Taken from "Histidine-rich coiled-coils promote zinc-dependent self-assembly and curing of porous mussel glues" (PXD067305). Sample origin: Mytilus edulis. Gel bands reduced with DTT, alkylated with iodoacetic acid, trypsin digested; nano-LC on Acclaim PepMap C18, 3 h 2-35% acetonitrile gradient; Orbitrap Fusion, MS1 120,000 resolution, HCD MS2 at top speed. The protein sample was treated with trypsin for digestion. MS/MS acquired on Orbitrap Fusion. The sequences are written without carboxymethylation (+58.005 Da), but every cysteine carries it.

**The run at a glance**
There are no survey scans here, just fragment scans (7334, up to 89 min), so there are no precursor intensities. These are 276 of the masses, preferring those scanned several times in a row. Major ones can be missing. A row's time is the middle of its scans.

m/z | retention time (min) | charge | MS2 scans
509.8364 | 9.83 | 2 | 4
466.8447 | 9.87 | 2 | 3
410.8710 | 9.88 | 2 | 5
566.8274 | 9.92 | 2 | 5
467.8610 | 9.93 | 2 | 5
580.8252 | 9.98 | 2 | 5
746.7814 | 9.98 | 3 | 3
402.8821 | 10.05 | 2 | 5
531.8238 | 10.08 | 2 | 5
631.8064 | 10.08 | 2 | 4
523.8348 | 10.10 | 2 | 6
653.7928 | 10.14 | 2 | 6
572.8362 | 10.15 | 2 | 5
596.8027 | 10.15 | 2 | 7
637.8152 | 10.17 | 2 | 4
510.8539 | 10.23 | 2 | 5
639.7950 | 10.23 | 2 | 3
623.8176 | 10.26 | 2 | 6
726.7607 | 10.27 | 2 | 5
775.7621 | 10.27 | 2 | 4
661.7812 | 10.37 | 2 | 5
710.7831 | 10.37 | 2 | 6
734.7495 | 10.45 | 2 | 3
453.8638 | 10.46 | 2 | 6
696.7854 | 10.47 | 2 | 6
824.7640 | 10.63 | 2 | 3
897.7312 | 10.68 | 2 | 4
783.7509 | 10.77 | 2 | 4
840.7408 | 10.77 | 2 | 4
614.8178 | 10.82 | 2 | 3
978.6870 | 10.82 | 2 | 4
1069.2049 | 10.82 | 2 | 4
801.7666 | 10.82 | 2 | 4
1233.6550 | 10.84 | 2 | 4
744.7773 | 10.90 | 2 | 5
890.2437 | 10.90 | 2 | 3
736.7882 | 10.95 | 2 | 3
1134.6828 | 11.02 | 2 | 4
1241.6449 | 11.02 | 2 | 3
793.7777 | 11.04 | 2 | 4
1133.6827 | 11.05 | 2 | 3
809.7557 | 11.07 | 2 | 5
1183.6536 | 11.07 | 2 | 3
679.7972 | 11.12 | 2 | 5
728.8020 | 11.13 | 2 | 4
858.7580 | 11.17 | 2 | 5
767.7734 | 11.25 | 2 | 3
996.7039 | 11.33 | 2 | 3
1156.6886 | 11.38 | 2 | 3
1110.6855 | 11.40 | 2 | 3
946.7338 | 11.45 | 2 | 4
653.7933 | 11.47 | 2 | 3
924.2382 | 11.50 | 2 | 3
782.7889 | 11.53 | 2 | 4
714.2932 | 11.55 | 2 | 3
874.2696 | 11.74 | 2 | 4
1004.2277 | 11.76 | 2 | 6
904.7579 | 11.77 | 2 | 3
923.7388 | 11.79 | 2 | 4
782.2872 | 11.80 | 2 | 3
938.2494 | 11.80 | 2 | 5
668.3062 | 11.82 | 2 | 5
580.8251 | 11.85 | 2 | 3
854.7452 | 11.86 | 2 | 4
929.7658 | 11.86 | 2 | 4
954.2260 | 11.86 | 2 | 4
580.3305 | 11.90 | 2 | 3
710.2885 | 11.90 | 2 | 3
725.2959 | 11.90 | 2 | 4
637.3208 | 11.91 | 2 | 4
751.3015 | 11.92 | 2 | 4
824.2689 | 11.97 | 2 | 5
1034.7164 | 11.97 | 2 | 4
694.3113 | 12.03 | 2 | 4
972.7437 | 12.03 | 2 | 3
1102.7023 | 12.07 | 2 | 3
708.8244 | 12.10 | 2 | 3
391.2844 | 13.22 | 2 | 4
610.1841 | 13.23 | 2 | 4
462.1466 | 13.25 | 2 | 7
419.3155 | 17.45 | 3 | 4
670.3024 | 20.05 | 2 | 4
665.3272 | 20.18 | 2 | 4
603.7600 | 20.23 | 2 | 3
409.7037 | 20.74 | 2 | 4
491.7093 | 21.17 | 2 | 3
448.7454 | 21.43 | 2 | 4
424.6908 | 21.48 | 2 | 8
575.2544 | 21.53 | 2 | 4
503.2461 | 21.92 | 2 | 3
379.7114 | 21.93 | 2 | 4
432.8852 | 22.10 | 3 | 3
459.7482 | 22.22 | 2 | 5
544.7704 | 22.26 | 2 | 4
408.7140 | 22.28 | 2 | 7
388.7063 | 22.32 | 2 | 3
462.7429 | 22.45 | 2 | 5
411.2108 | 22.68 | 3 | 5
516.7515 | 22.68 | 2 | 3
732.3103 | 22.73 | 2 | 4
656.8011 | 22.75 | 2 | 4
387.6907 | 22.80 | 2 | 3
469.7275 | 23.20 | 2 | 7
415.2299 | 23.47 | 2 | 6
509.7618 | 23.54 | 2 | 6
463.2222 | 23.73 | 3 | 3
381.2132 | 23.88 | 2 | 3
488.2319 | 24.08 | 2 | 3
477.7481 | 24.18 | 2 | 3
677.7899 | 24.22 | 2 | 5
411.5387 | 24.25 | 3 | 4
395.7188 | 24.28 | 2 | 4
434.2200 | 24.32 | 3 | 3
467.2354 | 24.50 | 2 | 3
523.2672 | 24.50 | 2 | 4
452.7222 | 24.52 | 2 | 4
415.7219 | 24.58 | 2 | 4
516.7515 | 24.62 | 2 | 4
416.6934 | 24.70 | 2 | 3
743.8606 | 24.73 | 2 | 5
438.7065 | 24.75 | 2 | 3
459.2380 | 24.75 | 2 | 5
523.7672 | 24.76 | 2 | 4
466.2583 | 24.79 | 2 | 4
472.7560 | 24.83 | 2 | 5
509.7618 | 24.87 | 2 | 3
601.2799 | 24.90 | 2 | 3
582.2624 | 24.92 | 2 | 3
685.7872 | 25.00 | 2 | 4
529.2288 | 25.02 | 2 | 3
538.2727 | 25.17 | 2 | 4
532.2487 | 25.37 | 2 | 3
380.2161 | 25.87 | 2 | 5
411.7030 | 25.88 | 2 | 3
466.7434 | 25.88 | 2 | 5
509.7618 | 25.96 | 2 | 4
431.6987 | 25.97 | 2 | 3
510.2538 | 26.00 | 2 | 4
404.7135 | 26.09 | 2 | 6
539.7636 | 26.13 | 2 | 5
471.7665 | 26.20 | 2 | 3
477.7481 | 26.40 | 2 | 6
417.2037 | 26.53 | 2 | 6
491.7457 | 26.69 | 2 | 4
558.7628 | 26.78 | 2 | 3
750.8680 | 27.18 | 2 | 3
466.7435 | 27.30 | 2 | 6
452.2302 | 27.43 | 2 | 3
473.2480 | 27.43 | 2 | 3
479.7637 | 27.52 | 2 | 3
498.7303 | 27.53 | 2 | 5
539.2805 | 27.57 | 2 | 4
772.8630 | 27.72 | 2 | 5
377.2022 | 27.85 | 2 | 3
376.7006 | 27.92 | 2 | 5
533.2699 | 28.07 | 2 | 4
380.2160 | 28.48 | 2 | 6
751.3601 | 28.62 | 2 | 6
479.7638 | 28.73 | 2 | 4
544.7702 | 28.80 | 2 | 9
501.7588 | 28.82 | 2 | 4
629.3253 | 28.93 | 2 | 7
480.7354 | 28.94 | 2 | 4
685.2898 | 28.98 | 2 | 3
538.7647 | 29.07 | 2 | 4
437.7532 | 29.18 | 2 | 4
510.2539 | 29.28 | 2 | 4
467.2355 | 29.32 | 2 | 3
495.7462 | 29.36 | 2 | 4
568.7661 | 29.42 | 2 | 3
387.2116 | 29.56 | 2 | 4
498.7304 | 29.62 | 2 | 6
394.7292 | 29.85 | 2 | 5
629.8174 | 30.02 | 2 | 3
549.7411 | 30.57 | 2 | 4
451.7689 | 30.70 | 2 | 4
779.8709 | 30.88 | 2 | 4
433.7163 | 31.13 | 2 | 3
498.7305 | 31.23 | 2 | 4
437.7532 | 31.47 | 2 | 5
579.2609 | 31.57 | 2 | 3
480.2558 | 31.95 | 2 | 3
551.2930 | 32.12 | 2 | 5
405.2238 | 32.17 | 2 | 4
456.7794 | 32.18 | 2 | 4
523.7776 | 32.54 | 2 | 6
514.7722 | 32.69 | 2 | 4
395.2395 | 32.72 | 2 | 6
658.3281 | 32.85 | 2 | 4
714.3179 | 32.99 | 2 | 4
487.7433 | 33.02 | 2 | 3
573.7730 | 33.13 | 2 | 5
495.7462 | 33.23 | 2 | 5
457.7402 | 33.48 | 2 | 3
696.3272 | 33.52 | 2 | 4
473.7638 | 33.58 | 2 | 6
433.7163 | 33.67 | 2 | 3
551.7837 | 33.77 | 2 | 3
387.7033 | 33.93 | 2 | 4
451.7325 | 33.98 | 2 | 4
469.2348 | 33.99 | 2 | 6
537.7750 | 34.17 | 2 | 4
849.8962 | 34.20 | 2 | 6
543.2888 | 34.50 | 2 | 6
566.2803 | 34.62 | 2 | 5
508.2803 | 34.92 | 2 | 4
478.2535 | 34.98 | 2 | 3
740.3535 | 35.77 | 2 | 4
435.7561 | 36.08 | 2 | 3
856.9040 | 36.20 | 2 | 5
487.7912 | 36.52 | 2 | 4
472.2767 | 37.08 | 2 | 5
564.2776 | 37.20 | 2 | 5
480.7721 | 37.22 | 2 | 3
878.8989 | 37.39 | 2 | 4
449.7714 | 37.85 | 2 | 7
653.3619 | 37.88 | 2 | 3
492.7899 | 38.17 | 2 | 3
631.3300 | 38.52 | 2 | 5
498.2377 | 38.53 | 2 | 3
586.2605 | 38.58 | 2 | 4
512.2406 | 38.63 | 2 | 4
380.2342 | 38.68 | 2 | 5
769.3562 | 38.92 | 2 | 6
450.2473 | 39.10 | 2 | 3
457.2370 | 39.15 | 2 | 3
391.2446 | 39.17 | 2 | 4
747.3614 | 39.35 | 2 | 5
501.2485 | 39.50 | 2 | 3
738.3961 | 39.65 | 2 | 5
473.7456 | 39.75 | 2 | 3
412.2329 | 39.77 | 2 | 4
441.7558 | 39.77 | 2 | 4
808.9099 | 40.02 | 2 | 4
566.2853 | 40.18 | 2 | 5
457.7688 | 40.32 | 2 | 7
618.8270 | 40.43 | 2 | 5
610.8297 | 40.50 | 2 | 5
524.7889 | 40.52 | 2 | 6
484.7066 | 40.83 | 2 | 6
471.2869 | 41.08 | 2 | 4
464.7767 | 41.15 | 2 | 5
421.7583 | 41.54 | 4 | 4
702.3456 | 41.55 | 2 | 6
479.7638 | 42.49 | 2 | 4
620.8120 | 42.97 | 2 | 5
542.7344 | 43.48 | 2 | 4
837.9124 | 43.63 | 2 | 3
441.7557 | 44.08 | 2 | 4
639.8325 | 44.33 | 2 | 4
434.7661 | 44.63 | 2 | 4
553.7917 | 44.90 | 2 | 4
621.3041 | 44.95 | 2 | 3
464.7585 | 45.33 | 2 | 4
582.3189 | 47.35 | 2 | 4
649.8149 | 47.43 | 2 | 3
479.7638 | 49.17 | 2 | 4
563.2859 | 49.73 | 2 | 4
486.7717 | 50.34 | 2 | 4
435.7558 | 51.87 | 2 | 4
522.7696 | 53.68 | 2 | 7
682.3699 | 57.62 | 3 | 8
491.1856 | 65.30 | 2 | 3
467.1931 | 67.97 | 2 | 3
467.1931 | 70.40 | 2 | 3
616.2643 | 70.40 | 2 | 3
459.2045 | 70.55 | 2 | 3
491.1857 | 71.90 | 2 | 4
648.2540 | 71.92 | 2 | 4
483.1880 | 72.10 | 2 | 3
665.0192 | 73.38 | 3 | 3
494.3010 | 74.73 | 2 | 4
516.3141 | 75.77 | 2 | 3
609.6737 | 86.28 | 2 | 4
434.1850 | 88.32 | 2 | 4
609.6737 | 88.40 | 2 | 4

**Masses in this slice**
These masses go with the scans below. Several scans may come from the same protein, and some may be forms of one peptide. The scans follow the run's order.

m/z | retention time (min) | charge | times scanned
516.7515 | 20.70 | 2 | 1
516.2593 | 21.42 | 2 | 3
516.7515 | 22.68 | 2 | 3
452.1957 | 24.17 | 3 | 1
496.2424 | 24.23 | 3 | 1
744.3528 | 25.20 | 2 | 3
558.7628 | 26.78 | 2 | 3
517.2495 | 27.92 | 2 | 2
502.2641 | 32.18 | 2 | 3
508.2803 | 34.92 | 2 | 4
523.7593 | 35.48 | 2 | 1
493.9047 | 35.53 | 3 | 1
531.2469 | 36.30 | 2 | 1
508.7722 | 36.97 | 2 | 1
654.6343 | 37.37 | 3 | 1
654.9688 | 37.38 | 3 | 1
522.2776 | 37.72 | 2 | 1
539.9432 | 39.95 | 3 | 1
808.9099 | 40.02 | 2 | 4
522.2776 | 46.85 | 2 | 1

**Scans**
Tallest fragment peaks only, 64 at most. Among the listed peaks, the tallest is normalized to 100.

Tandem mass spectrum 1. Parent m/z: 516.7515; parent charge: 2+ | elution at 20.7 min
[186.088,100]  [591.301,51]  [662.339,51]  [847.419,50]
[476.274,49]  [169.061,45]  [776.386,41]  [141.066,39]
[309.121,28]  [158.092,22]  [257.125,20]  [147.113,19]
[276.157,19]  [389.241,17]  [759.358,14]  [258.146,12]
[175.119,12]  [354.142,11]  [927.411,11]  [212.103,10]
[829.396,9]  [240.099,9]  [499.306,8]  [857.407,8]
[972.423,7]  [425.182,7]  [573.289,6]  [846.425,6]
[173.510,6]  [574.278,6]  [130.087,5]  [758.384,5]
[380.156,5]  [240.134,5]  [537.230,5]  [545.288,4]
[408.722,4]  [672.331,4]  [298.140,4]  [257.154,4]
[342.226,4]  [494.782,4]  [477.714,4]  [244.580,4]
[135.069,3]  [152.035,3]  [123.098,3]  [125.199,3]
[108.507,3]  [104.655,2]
Top candidate: ANANAN[Deamidated]SLEK
ID confidence: 99%
Protein: MYH6_7 (MEDL_36678, A0A8S3SV11)
Fragment annotation: 147.113 -> y1 +K; 276.157 -> y2 +E; 389.241 -> y3 +L; 476.274 -> y4 +S; 591.301 -> y5 +N[Deamidated]; 662.339 -> y6 +A; 776.386 -> y7 +N; 847.419 -> y8 +A; 186.088 -> b2 +AN; 257.125 -> b3 +A; 130.087 -> y1-NH3; 258.146 -> y2-H2O; 573.289 -> y5-H2O; 574.278 -> y5-NH3; 759.358 -> y7-NH3; 169.061 -> b2-NH3; 240.099 -> b3-NH3; 354.142 -> b4-NH3; 425.182 -> b5-NH3; 158.092 -> a2

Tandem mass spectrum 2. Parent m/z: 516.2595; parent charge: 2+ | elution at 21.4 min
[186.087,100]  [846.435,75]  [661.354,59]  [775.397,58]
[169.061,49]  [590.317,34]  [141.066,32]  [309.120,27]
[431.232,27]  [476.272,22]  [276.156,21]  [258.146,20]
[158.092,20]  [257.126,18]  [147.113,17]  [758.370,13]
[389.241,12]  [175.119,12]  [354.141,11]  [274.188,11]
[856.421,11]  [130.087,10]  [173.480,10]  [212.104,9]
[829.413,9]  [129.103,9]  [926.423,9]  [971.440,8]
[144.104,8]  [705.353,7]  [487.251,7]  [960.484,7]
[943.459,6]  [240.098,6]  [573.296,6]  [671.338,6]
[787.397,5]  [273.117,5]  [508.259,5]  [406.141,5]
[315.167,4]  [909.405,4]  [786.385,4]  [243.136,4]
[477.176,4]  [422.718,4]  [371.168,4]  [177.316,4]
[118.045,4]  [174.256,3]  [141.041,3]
Compared with scan 1, this peptide measures about 0.98 Da lighter. Shared peaks include scan 1's b2, b3, y1, y2, y3 and y4. Moved by the same mass: that scan's y5 to 590.317, y6 to 661.354, y7 to 775.397, y8 to 846.435.
Top candidate: ANANANSLEK
ID confidence: 99%
Protein: MYH6_7 (MEDL_36678, A0A8S3SV11)
Fragment annotation: 147.113 -> y1 +K; 276.156 -> y2 +E; 389.241 -> y3 +L; 476.272 -> y4 +S; 590.317 -> y5 +N; 661.354 -> y6 +A; 775.397 -> y7 +N; 846.435 -> y8 +A; 960.484 -> y9 +N; 186.087 -> b2 +AN; 257.126 -> b3 +A; 371.168 -> b4 +N; 129.103 -> y1-H2O; 130.087 -> y1-NH3; 258.146 -> y2-H2O; 758.370 -> y7-NH3; 829.413 -> y8-NH3; 943.459 -> y9-NH3; 169.061 -> b2-NH3; 240.098 -> b3-NH3; 354.141 -> b4-NH3; 158.092 -> a2; 243.136 -> internal-LE; 315.167 -> internal-NSL

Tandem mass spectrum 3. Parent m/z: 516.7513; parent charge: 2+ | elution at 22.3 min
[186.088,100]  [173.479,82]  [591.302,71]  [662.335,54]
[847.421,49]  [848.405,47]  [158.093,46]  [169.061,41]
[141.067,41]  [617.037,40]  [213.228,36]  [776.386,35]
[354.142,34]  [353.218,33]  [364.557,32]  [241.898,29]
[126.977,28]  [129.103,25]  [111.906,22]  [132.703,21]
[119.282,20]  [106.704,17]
Same precursor as scan 1, but 2 min later. The peaks in common include that scan's b2, y5, y6, y7 and y8.
Top candidate: ANANAN[Deamidated]SLEK
ID confidence: 85%
Protein: MYH6_7 (MEDL_36678, A0A8S3SV11)
Fragment annotation: 591.302 -> y5; 662.335 -> y6 +A; 776.386 -> y7 +N; 847.421 -> y8 +A; 186.088 -> b2 +AN; 129.103 -> y1-H2O; 169.061 -> b2-NH3; 354.142 -> b4-NH3; 158.093 -> a2

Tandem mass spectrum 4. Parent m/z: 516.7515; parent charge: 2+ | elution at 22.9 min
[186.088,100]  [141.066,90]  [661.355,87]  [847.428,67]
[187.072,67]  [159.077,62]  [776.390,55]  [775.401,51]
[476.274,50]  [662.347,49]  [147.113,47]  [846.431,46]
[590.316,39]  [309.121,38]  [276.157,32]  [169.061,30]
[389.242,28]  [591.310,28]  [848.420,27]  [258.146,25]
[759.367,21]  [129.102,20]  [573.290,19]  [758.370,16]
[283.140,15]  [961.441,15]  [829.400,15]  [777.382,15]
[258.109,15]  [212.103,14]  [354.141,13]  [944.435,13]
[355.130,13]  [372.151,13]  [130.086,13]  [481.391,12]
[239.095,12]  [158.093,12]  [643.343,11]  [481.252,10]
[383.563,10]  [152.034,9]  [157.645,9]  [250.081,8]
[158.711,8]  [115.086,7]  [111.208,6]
The same precursor as scan 1, but 2 min later. A modification may sit on another residue here, which would move the fragments between the two sites. The peaks in common include that scan's y1, y2, y3 and y4.
Top candidate: AN[Deamidated]ANANSLEK
ID confidence: 55%
Also possible: ANAN[Deamidated]ANSLEK, probability 25%
Protein: MYH6_7 (MEDL_36678, A0A8S3SV11), if the peptide is right
Fragment annotation (top candidate): 147.113 -> y1 +K; 276.157 -> y2 +E; 389.242 -> y3 +L; 476.274 -> y4 +S; 590.316 -> y5 +N; 661.355 -> y6 +A; 775.401 -> y7 +N; 846.431 -> y8 +A; 187.072 -> b2 +AN[Deamidated]; 258.109 -> b3 +A; 372.151 -> b4 +N; 129.102 -> y1-H2O; 130.086 -> y1-NH3; 258.146 -> y2-H2O; 573.290 -> y5-NH3; 643.343 -> y6-H2O; 758.370 -> y7-NH3; 829.400 -> y8-NH3; 944.435 -> y9-NH3; 169.061 -> b2-H2O; 354.141 -> b4-H2O; 355.130 -> b4-NH3; 159.077 -> a2; 158.093 -> internal-AN-CO; 186.088 -> internal-AN

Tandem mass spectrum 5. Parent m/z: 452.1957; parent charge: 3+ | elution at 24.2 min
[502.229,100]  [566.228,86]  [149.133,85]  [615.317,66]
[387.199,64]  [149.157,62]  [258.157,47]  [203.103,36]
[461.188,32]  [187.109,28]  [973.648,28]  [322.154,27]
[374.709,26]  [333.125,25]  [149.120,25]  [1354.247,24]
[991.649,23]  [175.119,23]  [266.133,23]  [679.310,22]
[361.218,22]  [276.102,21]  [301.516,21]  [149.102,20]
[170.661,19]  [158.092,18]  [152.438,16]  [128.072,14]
Top candidate: NAM[Oxidation]QSQLDEM[Oxidation]R
ID confidence: 99%
Protein: MYH6_7 (MEDL_36678, A0A8S3SV11)
Fragment annotation: 175.119 -> y1 +R; 322.154 -> y2 +M[Oxidation]; 566.228 -> y4 +DE; 679.310 -> y5 +L; 333.125 -> b3 +NAM[Oxidation]; 461.188 -> b4 +Q; 258.157 -> y2-CH4SO; 387.199 -> y3-CH4SO; 502.229 -> y4-CH4SO; 615.317 -> y5-CH4SO; 158.092 -> a2

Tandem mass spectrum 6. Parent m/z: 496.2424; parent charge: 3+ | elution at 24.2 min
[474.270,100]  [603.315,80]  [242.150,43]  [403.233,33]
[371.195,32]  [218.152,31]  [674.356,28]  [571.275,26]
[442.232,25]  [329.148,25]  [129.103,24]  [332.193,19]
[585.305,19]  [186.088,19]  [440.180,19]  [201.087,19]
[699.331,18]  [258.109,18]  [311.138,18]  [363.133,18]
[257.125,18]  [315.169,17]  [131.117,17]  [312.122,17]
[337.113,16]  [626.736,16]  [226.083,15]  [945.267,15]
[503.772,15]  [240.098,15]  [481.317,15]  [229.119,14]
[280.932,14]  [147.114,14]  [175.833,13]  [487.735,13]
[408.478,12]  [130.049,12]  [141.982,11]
Top candidate: LQEAEQNAEAANAK
ID confidence: 99%
Protein: MYH6_7 (MEDL_36678, A0A8S3SV11)
Fragment annotation: 147.114 -> y1 +K; 218.152 -> y2 +A; 332.193 -> y3 +N; 403.233 -> y4 +A; 474.270 -> y5 +A; 603.315 -> y6 +E; 674.356 -> y7 +A; 242.150 -> b2 +LQ; 371.195 -> b3 +E; 442.232 -> b4 +A; 571.275 -> b5 +E; 699.331 -> b6 +Q; 129.103 -> y1-H2O; 315.169 -> y3-NH3; 585.305 -> y6-H2O; 186.088 -> internal-NA; 201.087 -> internal-EA; 240.098 -> internal-QE-H2O; 257.125 -> internal-AAN; 258.109 -> internal-QE; 311.138 -> internal-QEA-H2O; 329.148 -> internal-QEA

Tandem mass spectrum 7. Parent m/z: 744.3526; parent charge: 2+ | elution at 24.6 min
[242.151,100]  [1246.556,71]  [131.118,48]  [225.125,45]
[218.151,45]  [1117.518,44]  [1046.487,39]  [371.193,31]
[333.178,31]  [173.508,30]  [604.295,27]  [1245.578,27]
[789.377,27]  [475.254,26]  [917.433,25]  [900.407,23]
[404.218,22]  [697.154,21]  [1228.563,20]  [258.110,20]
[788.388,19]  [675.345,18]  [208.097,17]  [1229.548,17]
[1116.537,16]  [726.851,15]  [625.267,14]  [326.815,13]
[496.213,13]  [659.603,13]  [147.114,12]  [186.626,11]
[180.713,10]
Against scan 6, this peptide measures about 0.99 Da heavier. The peaks in common include scan 6's b2, b3, y1 and y2. Moved by the same mass: that scan's y3 to 333.178, y4 to 404.218, y5 to 475.254, y6 to 604.295.
Top candidate: LQEAEQNAEAAN[Deamidated]AK
ID confidence: 99%
Protein: MYH6_7 (MEDL_36678, A0A8S3SV11)
Fragment annotation: 147.114 -> y1 +K; 218.151 -> y2 +A; 333.178 -> y3 +N[Deamidated]; 404.218 -> y4 +A; 475.254 -> y5 +A; 604.295 -> y6 +E; 789.377 -> y8 +NA; 917.433 -> y9 +Q; 1046.487 -> y10 +E; 1117.518 -> y11 +A; 1246.556 -> y12 +E; 242.151 -> b2 +LQ; 371.193 -> b3 +E; 900.407 -> y9-NH3; 1228.563 -> y12-H2O; 1229.548 -> y12-NH3; 225.125 -> b2-NH3; 258.110 -> internal-QE

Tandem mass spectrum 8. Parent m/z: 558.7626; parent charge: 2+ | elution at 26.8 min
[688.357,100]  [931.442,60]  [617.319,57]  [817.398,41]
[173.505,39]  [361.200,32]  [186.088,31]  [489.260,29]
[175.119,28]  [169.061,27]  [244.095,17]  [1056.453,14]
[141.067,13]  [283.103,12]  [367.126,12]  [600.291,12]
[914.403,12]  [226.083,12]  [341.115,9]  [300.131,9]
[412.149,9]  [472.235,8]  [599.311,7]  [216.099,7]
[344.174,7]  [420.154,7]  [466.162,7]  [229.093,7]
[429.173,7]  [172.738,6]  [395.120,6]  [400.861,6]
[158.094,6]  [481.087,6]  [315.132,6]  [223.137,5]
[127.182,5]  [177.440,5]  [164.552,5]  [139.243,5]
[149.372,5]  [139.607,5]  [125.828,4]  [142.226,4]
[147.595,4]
Top candidate: ANNEAQQWR
ID confidence: 99%
Protein: MYH6_7 (MEDL_36678, A0A8S3SV11)
Fragment annotation: 175.119 -> y1 +R; 361.200 -> y2 +W; 489.260 -> y3 +Q; 617.319 -> y4 +Q; 688.357 -> y5 +A; 817.398 -> y6 +E; 931.442 -> y7 +N; 186.088 -> b2 +AN; 300.131 -> b3 +N; 429.173 -> b4 +E; 344.174 -> y2-NH3; 472.235 -> y3-NH3; 599.311 -> y4-H2O; 600.291 -> y4-NH3; 169.061 -> b2-NH3; 283.103 -> b3-NH3; 412.149 -> b4-NH3; 158.094 -> a2; 216.099 -> internal-NE-CO; 226.083 -> internal-NE-H2O; 229.093 -> internal-NN; 244.095 -> internal-NE; 315.132 -> internal-NEA

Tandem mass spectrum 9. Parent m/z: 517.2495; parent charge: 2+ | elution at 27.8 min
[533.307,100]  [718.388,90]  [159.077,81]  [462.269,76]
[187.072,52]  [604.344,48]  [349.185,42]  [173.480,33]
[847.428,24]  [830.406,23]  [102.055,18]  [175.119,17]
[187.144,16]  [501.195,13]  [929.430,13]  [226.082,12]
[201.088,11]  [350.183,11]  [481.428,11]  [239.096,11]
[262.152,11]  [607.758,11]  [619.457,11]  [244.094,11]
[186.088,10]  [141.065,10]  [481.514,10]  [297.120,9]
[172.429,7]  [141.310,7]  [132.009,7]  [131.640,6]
Top candidate: DAENAALSSR
ID confidence: 99%
Protein: MYH6_7 (MEDL_36678, A0A8S3SV11)
Fragment annotation: 175.119 -> y1 +R; 262.152 -> y2 +S; 349.185 -> y3 +S; 462.269 -> y4 +L; 533.307 -> y5 +A; 604.344 -> y6 +A; 718.388 -> y7 +N; 847.428 -> y8 +E; 187.072 -> b2 +DA; 501.195 -> b5 +ENA; 830.406 -> y8-NH3; 159.077 -> a2; 186.088 -> internal-NA; 201.088 -> internal-AE; 226.082 -> internal-EN-H2O; 244.094 -> internal-EN; 102.055 -> imm(E)

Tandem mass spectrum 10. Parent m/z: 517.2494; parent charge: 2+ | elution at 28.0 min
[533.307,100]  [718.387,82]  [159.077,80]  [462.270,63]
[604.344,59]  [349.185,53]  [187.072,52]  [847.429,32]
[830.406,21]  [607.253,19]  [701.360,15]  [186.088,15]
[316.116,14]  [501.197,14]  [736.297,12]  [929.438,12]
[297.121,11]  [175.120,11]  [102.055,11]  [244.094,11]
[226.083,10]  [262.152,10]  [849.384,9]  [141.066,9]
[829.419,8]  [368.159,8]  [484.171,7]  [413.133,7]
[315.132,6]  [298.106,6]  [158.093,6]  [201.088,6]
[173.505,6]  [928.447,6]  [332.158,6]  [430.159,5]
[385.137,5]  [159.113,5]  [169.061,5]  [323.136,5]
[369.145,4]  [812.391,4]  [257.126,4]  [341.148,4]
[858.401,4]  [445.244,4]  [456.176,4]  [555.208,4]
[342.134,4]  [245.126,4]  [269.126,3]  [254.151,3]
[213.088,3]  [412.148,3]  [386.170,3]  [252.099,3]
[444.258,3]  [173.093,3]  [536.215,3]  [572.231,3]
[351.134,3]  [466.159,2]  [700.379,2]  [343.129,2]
Same precursor as scan 9 and at about the same time. The peaks in common include scan 9's y1, y2, y3, y4, y5, y6, y7 and y8.
Top candidate: DAENAALSSR
ID confidence: 99%
Protein: MYH6_7 (MEDL_36678, A0A8S3SV11)
Fragment annotation: 175.120 -> y1 +R; 262.152 -> y2 +S; 349.185 -> y3 +S; 462.270 -> y4 +L; 533.307 -> y5 +A; 604.344 -> y6 +A; 718.387 -> y7 +N; 847.429 -> y8 +E; 187.072 -> b2 +DA; 316.116 -> b3 +E; 430.159 -> b4 +N; 501.197 -> b5 +A; 572.231 -> b6 +A; 158.093 -> y1-NH3; 245.126 -> y2-NH3; 332.158 -> y3-NH3; 444.258 -> y4-H2O; 445.244 -> y4-NH3; 700.379 -> y7-H2O; 701.360 -> y7-NH3; 829.419 -> y8-H2O; 830.406 -> y8-NH3; 169.061 -> b2-H2O; 298.106 -> b3-H2O; 412.148 -> b4-H2O; 413.133 -> b4-NH3; 484.171 -> b5-NH3; 555.208 -> b6-NH3; 159.077 -> a2; 173.093 -> internal-AE-CO; 186.088 -> internal-NA; 201.088 -> internal-AE; 226.083 -> internal-EN-H2O; 244.094 -> internal-EN; 257.126 -> internal-NAA; 297.121 -> internal-AEN-H2O; 315.132 -> internal-AEN; 386.170 -> internal-AENA; 102.055 -> imm(E)

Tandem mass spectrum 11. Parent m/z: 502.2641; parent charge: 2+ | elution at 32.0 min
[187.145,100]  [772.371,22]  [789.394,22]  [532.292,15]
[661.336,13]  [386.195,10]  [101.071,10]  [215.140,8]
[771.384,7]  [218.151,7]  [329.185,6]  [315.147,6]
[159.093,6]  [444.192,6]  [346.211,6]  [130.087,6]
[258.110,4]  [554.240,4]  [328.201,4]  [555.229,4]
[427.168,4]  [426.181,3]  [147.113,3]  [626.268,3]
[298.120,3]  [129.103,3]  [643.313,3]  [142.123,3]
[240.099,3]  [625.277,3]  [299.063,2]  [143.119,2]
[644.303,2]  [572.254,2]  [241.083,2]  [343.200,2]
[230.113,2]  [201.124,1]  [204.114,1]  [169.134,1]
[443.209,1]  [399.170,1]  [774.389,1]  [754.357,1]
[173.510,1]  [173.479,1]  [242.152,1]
Top candidate: TIQEWQAK
ID confidence: 99%
Protein: MYH6_7 (MEDL_36678, A0A8S3SV11)
Fragment annotation: 147.113 -> y1 +K; 218.151 -> y2 +A; 346.211 -> y3 +Q; 532.292 -> y4 +W; 661.336 -> y5 +E; 789.394 -> y6 +Q; 215.140 -> b2 +TI; 343.200 -> b3 +Q; 129.103 -> y1-H2O; 130.087 -> y1-NH3; 201.124 -> y2-NH3; 328.201 -> y3-H2O; 329.185 -> y3-NH3; 644.303 -> y5-NH3; 771.384 -> y6-H2O; 772.371 -> y6-NH3; 386.195 -> y6-H2O²⁺; 187.145 -> a2; 230.113 -> internal-QE-CO; 240.099 -> internal-QE-H2O; 242.152 -> internal-IQ; 258.110 -> internal-QE; 315.147 -> internal-WQ; 426.181 -> internal-QEW-H2O; 444.192 -> internal-QEW; 572.254 -> internal-QEWQ; 101.071 -> imm(Q); 159.093 -> imm(W)

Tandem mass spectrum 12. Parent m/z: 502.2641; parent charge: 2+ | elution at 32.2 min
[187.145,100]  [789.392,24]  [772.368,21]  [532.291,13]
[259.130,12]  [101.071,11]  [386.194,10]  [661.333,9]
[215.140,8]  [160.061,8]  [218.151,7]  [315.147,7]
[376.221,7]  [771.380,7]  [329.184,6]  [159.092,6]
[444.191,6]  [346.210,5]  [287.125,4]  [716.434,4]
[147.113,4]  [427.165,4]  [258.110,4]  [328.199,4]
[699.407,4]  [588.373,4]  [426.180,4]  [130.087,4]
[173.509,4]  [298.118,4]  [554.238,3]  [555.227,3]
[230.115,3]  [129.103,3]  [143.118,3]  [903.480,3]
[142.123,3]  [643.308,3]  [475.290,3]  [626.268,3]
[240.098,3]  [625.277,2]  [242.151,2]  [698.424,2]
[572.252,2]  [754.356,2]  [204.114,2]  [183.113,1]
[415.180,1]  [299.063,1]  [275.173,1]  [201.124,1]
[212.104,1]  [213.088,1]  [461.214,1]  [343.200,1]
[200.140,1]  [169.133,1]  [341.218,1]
The same precursor as scan 11 and at about the same time. The peaks in common include that scan's b2, b3, y1, y2, y3, y4, y5 and y6.
Top candidate: TIQEWQAK
ID confidence: 99%
Protein: MYH6_7 (MEDL_36678, A0A8S3SV11)
Fragment annotation: 147.113 -> y1 +K; 218.151 -> y2 +A; 346.210 -> y3 +Q; 532.291 -> y4 +W; 661.333 -> y5 +E; 789.392 -> y6 +Q; 215.140 -> b2 +TI; 343.200 -> b3 +Q; 129.103 -> y1-H2O; 130.087 -> y1-NH3; 200.140 -> y2-H2O; 201.124 -> y2-NH3; 328.199 -> y3-H2O; 329.184 -> y3-NH3; 771.380 -> y6-H2O; 772.368 -> y6-NH3; 386.194 -> y6-H2O²⁺; 187.145 -> a2; 230.115 -> internal-QE-CO; 240.098 -> internal-QE-H2O; 242.151 -> internal-IQ; 258.110 -> internal-QE; 315.147 -> internal-WQ; 426.180 -> internal-QEW-H2O; 444.191 -> internal-QEW; 572.252 -> internal-QEWQ; 101.071 -> imm(Q); 159.092 -> imm(W)

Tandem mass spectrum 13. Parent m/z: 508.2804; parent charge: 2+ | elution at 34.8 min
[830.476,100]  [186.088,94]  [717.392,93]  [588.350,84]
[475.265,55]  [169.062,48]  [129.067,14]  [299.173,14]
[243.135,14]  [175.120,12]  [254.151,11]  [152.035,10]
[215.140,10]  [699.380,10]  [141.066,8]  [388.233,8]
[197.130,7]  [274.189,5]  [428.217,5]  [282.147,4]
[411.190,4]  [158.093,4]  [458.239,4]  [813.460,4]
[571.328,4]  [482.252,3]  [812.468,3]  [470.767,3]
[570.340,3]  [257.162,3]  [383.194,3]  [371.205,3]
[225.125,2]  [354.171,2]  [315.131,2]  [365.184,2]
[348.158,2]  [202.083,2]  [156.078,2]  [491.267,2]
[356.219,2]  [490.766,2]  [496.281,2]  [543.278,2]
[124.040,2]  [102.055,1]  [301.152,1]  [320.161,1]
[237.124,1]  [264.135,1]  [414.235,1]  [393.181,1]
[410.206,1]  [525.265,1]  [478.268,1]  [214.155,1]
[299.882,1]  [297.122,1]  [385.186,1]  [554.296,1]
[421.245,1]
Top candidate: GQLEISNVR
ID confidence: 99%
Protein: MYH6_7 (MEDL_36678, A0A8S3SV11)
Fragment annotation: 175.120 -> y1 +R; 274.189 -> y2 +V; 388.233 -> y3 +N; 475.265 -> y4 +S; 588.350 -> y5 +I; 717.392 -> y6 +E; 830.476 -> y7 +L; 186.088 -> b2 +GQ; 299.173 -> b3 +L; 428.217 -> b4 +E; 257.162 -> y2-NH3; 371.205 -> y3-NH3; 458.239 -> y4-NH3; 570.340 -> y5-H2O; 571.328 -> y5-NH3; 699.380 -> y6-H2O; 812.468 -> y7-H2O; 470.767 -> y8-H2O²⁺; 169.062 -> b2-NH3; 282.147 -> b3-NH3; 410.206 -> b4-H2O; 411.190 -> b4-NH3; 158.093 -> a2; 202.083 -> internal-SN; 215.140 -> internal-LE-CO; 225.125 -> internal-LE-H2O; 243.135 -> internal-LE; 301.152 -> internal-SNV; 356.219 -> internal-LEI; 414.235 -> internal-ISNV; 102.055 -> imm(E)

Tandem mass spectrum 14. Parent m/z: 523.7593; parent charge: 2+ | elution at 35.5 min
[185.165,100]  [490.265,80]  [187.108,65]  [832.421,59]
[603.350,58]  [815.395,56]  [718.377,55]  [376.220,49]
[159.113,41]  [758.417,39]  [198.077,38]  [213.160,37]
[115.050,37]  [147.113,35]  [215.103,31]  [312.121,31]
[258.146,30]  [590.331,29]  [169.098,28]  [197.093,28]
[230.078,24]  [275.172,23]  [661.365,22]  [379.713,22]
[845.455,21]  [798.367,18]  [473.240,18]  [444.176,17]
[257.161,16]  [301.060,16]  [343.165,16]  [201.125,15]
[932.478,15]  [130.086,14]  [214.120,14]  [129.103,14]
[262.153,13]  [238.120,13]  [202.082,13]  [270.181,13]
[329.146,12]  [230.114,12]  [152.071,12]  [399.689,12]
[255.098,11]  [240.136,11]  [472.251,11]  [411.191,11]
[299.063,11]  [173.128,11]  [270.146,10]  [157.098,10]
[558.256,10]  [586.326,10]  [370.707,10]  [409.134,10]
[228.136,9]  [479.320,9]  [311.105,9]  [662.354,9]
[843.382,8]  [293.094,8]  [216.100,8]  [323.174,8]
Top candidate: N[Deamidated]VNDLNTQK
ID confidence: 85%
Protein: MYH6_7 (MEDL_36678, A0A8S3SV11)
Fragment annotation: 147.113 -> y1 +K; 275.172 -> y2 +Q; 376.220 -> y3 +T; 490.265 -> y4 +N; 603.350 -> y5 +L; 718.377 -> y6 +D; 832.421 -> y7 +N; 215.103 -> b2 +N[Deamidated]V; 329.146 -> b3 +N; 444.176 -> b4 +D; 129.103 -> y1-H2O; 130.086 -> y1-NH3; 257.161 -> y2-H2O; 258.146 -> y2-NH3; 472.251 -> y4-H2O; 473.240 -> y4-NH3; 586.326 -> y5-NH3; 815.395 -> y7-NH3; 197.093 -> b2-H2O; 198.077 -> b2-NH3; 312.121 -> b3-NH3; 187.108 -> a2; 202.082 -> internal-ND-CO; 214.120 -> internal-VN; 216.100 -> internal-NT; 228.136 -> internal-LN; 230.078 -> internal-ND; 230.114 -> internal-TQ; 343.165 -> internal-NDL

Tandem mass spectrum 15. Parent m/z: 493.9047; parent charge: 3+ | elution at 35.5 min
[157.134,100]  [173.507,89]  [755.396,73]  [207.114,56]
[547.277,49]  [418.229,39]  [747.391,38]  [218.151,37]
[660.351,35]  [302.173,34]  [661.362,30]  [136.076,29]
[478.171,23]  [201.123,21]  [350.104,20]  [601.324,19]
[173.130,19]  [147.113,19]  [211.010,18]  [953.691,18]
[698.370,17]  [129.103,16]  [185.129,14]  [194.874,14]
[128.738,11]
Top candidate: ALDSM[Oxidation]QASLEAEAK
ID confidence: 99%
Protein: MYH6_7 (MEDL_36678, A0A8S3SV11)
Fragment annotation: 147.113 -> y1 +K; 218.151 -> y2 +A; 418.229 -> y4 +AE; 547.277 -> y5 +E; 660.351 -> y6 +L; 747.391 -> y7 +S; 185.129 -> b2 +AL; 129.103 -> y1-H2O; 201.123 -> y2-NH3; 157.134 -> a2; 350.104 -> internal-DSM[Oxidation]

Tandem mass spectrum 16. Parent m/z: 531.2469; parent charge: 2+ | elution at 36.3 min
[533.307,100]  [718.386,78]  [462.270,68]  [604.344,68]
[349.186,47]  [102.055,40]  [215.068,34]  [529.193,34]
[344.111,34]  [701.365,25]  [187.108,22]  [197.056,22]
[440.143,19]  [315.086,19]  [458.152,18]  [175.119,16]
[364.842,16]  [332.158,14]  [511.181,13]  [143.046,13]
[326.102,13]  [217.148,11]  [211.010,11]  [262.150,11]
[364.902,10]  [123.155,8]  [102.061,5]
Against scan 9, this peptide measures about 27.99 Da heavier. Recurring here: that scan's y1, y2, y3, y4, y5, y6 and y7. Moved by the same mass: scan 9's b2 to 215.068, b5 to 529.193.
Top candidate: [Formyl]-DAENAALSSR
ID confidence: 90%
Protein: MYH6_7 (MEDL_36678, A0A8S3SV11)
Fragment annotation: 175.119 -> y1 +R; 262.150 -> y2 +S; 349.186 -> y3 +S; 462.270 -> y4 +L; 533.307 -> y5 +A; 604.344 -> y6 +A; 718.386 -> y7 +N; 215.068 -> b2 +[Formyl]-DA; 344.111 -> b3 +E; 458.152 -> b4 +N; 529.193 -> b5 +A; 332.158 -> y3-NH3; 701.365 -> y7-NH3; 197.056 -> b2-H2O; 326.102 -> b3-H2O; 440.143 -> b4-H2O; 511.181 -> b5-H2O; 102.055 -> imm(E)

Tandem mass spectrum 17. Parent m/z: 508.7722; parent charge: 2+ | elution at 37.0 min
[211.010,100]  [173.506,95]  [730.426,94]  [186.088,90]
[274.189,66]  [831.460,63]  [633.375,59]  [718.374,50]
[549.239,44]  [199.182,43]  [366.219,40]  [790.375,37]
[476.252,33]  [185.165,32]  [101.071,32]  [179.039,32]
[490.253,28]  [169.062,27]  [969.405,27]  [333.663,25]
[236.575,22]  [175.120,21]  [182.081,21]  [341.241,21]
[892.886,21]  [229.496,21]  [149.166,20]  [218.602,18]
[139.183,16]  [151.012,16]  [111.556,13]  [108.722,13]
Relative to scan 13, the neutral mass is about 0.98 Da heavier. The peaks in common include scan 13's b2, y1 and y2. Moved by the same mass: that scan's y4 to 476.252, y6 to 718.374, y7 to 831.460.
Top candidate: GQLEISN[Deamidated]VR
ID confidence: 99%
Protein: MYH6_7 (MEDL_36678, A0A8S3SV11)
Fragment annotation: 175.120 -> y1 +R; 274.189 -> y2 +V; 476.252 -> y4 +SN[Deamidated]; 718.374 -> y6 +EI; 831.460 -> y7 +L; 186.088 -> b2 +GQ; 169.062 -> b2-NH3; 101.071 -> imm(Q)

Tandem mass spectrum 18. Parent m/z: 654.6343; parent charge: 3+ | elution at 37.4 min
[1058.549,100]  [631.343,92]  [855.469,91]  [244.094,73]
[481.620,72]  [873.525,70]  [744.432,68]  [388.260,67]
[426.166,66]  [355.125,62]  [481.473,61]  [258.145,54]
Top candidate: QQDAANEM[Oxidation]ADQIDQLQK
ID confidence: 90%
Protein: MYH6_7 (MEDL_36678, A0A8S3SV11)
Fragment annotation: 388.260 -> y3 +LQK; 631.343 -> y5 +DQ; 744.432 -> y6 +I; 1058.549 -> y9 +ADQ; 258.145 -> y2-NH3; 855.469 -> y7-NH3; 355.125 -> b3-NH3; 426.166 -> b4-NH3; 244.094 -> internal-QD

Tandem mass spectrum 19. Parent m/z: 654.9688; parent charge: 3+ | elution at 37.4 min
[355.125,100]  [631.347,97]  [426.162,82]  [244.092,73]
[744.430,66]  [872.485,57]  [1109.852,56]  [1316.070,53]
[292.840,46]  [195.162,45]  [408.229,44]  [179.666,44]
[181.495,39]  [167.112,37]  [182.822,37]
Top candidate: QQDAANEM[Oxidation]ADQIDQLQK selected as M+1
ID confidence: 60%
Protein: MYH6_7 (MEDL_36678, A0A8S3SV11), if the peptide is right
Fragment annotation: 631.347 -> y5; 744.430 -> y6 +I; 872.485 -> y7 +Q; 355.125 -> b3-NH3; 426.162 -> b4-NH3; 244.092 -> internal-QD

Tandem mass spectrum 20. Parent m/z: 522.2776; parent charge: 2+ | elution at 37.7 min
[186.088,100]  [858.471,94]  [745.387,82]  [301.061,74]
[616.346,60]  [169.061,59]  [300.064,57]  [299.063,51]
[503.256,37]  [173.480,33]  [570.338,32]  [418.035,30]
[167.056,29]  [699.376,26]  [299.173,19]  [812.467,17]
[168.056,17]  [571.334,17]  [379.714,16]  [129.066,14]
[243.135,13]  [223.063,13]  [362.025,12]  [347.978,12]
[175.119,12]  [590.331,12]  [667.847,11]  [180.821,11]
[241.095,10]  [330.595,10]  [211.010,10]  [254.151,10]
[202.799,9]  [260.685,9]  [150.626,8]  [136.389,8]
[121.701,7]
Relative to scan 13, this peptide measures about 27.99 Da heavier. Recurring here: scan 13's b2, b3 and y1. Shifted by that mass: scan 13's y4 to 503.256, y5 to 616.346, y6 to 745.387, y7 to 858.471.
Top candidate: GQLEIS[Formyl]NVR
ID confidence: 85%
Protein: MYH6_7 (MEDL_36678, A0A8S3SV11)
Fragment annotation: 175.119 -> y1 +R; 503.256 -> y4 +S[Formyl]NV; 616.346 -> y5 +I; 745.387 -> y6 +E; 858.471 -> y7 +L; 186.088 -> b2 +GQ; 299.173 -> b3 +L; 169.061 -> b2-NH3; 243.135 -> internal-LE

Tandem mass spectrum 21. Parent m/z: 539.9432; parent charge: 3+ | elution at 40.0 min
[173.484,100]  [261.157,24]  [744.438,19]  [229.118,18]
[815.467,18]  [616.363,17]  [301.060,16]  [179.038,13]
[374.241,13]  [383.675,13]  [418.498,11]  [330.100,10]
Top candidate: LDEAGGATSAQIELNK selected as M+1
ID confidence: 90%
Protein: MYH6_7 (MEDL_36678, A0A8S3SV11)
Fragment annotation: 261.157 -> y2 +NK; 374.241 -> y3 +L; 616.363 -> y5 +IE; 744.438 -> y6 +Q; 815.467 -> y7 +A; 229.118 -> b2 +LD

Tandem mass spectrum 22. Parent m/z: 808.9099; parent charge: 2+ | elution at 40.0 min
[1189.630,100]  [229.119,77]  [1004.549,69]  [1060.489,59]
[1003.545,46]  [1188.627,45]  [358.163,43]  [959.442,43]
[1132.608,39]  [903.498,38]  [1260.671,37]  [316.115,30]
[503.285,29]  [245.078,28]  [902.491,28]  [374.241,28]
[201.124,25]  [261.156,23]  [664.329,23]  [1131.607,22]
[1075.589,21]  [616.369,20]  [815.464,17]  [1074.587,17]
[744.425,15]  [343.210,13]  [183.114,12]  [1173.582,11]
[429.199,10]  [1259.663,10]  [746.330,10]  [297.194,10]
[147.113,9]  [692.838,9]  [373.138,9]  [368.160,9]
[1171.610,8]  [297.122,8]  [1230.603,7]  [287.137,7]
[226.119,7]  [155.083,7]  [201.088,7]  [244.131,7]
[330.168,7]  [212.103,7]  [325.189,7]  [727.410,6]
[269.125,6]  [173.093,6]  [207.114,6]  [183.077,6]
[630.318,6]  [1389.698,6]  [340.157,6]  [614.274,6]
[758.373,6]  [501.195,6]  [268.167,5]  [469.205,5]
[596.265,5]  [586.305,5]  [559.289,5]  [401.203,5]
Top candidate: LDEAGGATSAQIELNK
ID confidence: 99%
Protein: MYH6_7 (MEDL_36678, A0A8S3SV11)
Fragment annotation: 147.113 -> y1 +K; 261.156 -> y2 +N; 374.241 -> y3 +L; 503.285 -> y4 +E; 616.369 -> y5 +I; 744.425 -> y6 +Q; 815.464 -> y7 +A; 902.491 -> y8 +S; 1003.545 -> y9 +T; 1074.587 -> y10 +A; 1131.607 -> y11 +G; 1188.627 -> y12 +G; 1259.663 -> y13 +A; 229.119 -> b2 +LD; 358.163 -> b3 +E; 429.199 -> b4 +A; 614.274 -> b7 +GGA; 244.131 -> y2-NH3; 586.305 -> y12-NH3²⁺; 596.265 -> b7-H2O; 201.124 -> a2; 330.168 -> a3; 401.203 -> a4; 155.083 -> internal-AT-H2O; 173.093 -> internal-AT; 183.077 -> internal-EA-H2O; 201.088 -> internal-EA; 245.078 -> internal-DE; 269.125 -> internal-SAQ-H2O; 287.137 -> internal-SAQ; 316.115 -> internal-DEA; 373.138 -> internal-DEAG; 1075.589 -> y10 M+1

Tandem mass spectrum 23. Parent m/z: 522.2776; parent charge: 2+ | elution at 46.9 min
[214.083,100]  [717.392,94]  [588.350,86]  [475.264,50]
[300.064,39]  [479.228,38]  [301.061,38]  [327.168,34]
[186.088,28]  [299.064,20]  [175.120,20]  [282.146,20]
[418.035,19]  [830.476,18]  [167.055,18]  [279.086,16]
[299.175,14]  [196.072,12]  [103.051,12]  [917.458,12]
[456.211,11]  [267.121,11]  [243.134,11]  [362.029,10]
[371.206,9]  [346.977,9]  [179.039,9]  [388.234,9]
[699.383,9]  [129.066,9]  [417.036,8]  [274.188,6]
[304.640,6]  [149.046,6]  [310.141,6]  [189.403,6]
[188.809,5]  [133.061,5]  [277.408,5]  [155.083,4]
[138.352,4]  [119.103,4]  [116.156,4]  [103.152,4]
Compared with scan 13, the neutral mass is about 27.99 Da heavier. Shared peaks include scan 13's y1, y2, y3, y4, y5, y6 and y7. Shifted by that mass: scan 13's b2 to 214.083, b3 to 327.168, b4 to 456.211.
Top candidate: [Formyl]-GQLEISNVR
ID confidence: 85%
Protein: MYH6_7 (MEDL_36678, A0A8S3SV11)
Fragment annotation: 175.120 -> y1 +R; 274.188 -> y2 +V; 388.234 -> y3 +N; 475.264 -> y4 +S; 588.350 -> y5 +I; 717.392 -> y6 +E; 830.476 -> y7 +L; 214.083 -> b2 +[Formyl]-GQ; 327.168 -> b3 +L; 456.211 -> b4 +E; 371.206 -> y3-NH3; 699.383 -> y6-H2O; 196.072 -> b2-H2O; 310.141 -> b3-NH3; 186.088 -> a2; 299.175 -> a3; 243.134 -> internal-LE

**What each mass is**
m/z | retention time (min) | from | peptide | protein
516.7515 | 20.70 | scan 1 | ANANAN[Deamidated]SLEK | MYH6_7 (A0A8S3SV11)
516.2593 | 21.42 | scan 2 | ANANANSLEK | MYH6_7 (A0A8S3SV11)
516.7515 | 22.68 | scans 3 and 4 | ANANAN[Deamidated]SLEK | MYH6_7 (A0A8S3SV11)
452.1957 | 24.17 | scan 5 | NAM[Oxidation]QSQLDEM[Oxidation]R | MYH6_7 (A0A8S3SV11)
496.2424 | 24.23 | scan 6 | LQEAEQNAEAANAK | MYH6_7 (A0A8S3SV11)
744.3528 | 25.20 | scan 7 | LQEAEQNAEAAN[Deamidated]AK | MYH6_7 (A0A8S3SV11)
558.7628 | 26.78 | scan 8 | ANNEAQQWR | MYH6_7 (A0A8S3SV11)
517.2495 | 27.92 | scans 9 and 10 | DAENAALSSR | MYH6_7 (A0A8S3SV11)
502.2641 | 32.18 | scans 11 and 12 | TIQEWQAK | MYH6_7 (A0A8S3SV11)
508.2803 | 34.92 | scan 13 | GQLEISNVR | MYH6_7 (A0A8S3SV11)
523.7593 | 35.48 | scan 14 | N[Deamidated]VNDLNTQK | MYH6_7 (A0A8S3SV11)
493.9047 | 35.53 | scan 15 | ALDSM[Oxidation]QASLEAEAK | MYH6_7 (A0A8S3SV11)
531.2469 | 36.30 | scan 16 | [Formyl]-DAENAALSSR | MYH6_7 (A0A8S3SV11)
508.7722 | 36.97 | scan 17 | GQLEISN[Deamidated]VR | MYH6_7 (A0A8S3SV11)
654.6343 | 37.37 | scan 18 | QQDAANEM[Oxidation]ADQIDQLQK | MYH6_7 (A0A8S3SV11)
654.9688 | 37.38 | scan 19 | QQDAANEM[Oxidation]ADQIDQLQK selected as M+1 (uncertain) | MYH6_7 (A0A8S3SV11), if the peptide is right
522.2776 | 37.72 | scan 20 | GQLEIS[Formyl]NVR | MYH6_7 (A0A8S3SV11)
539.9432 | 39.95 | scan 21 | LDEAGGATSAQIELNK selected as M+1 | MYH6_7 (A0A8S3SV11)
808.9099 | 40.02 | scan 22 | LDEAGGATSAQIELNK | MYH6_7 (A0A8S3SV11)
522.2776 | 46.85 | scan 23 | [Formyl]-GQLEISNVR | MYH6_7 (A0A8S3SV11)

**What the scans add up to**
- Scans 1, 2, 3, 5, 6, 7, 8, 9, 10, 11, 12, 13, 14, 15, 16, 17, 18, 20, 21, 22 and 23: 11 peptides of MYH6_7 (MEDL_36678, A0A8S3SV11). These scans cover residues 1124-1133, 1190-1205, 1236-1252, 1309-1317, 1346-1356, 1404-1412, 1437-1450, 1475-1484, 1492-1499, 1601-1609 and 1633-1646 of its 2018 residues. Scans 4 and 19 may belong here too.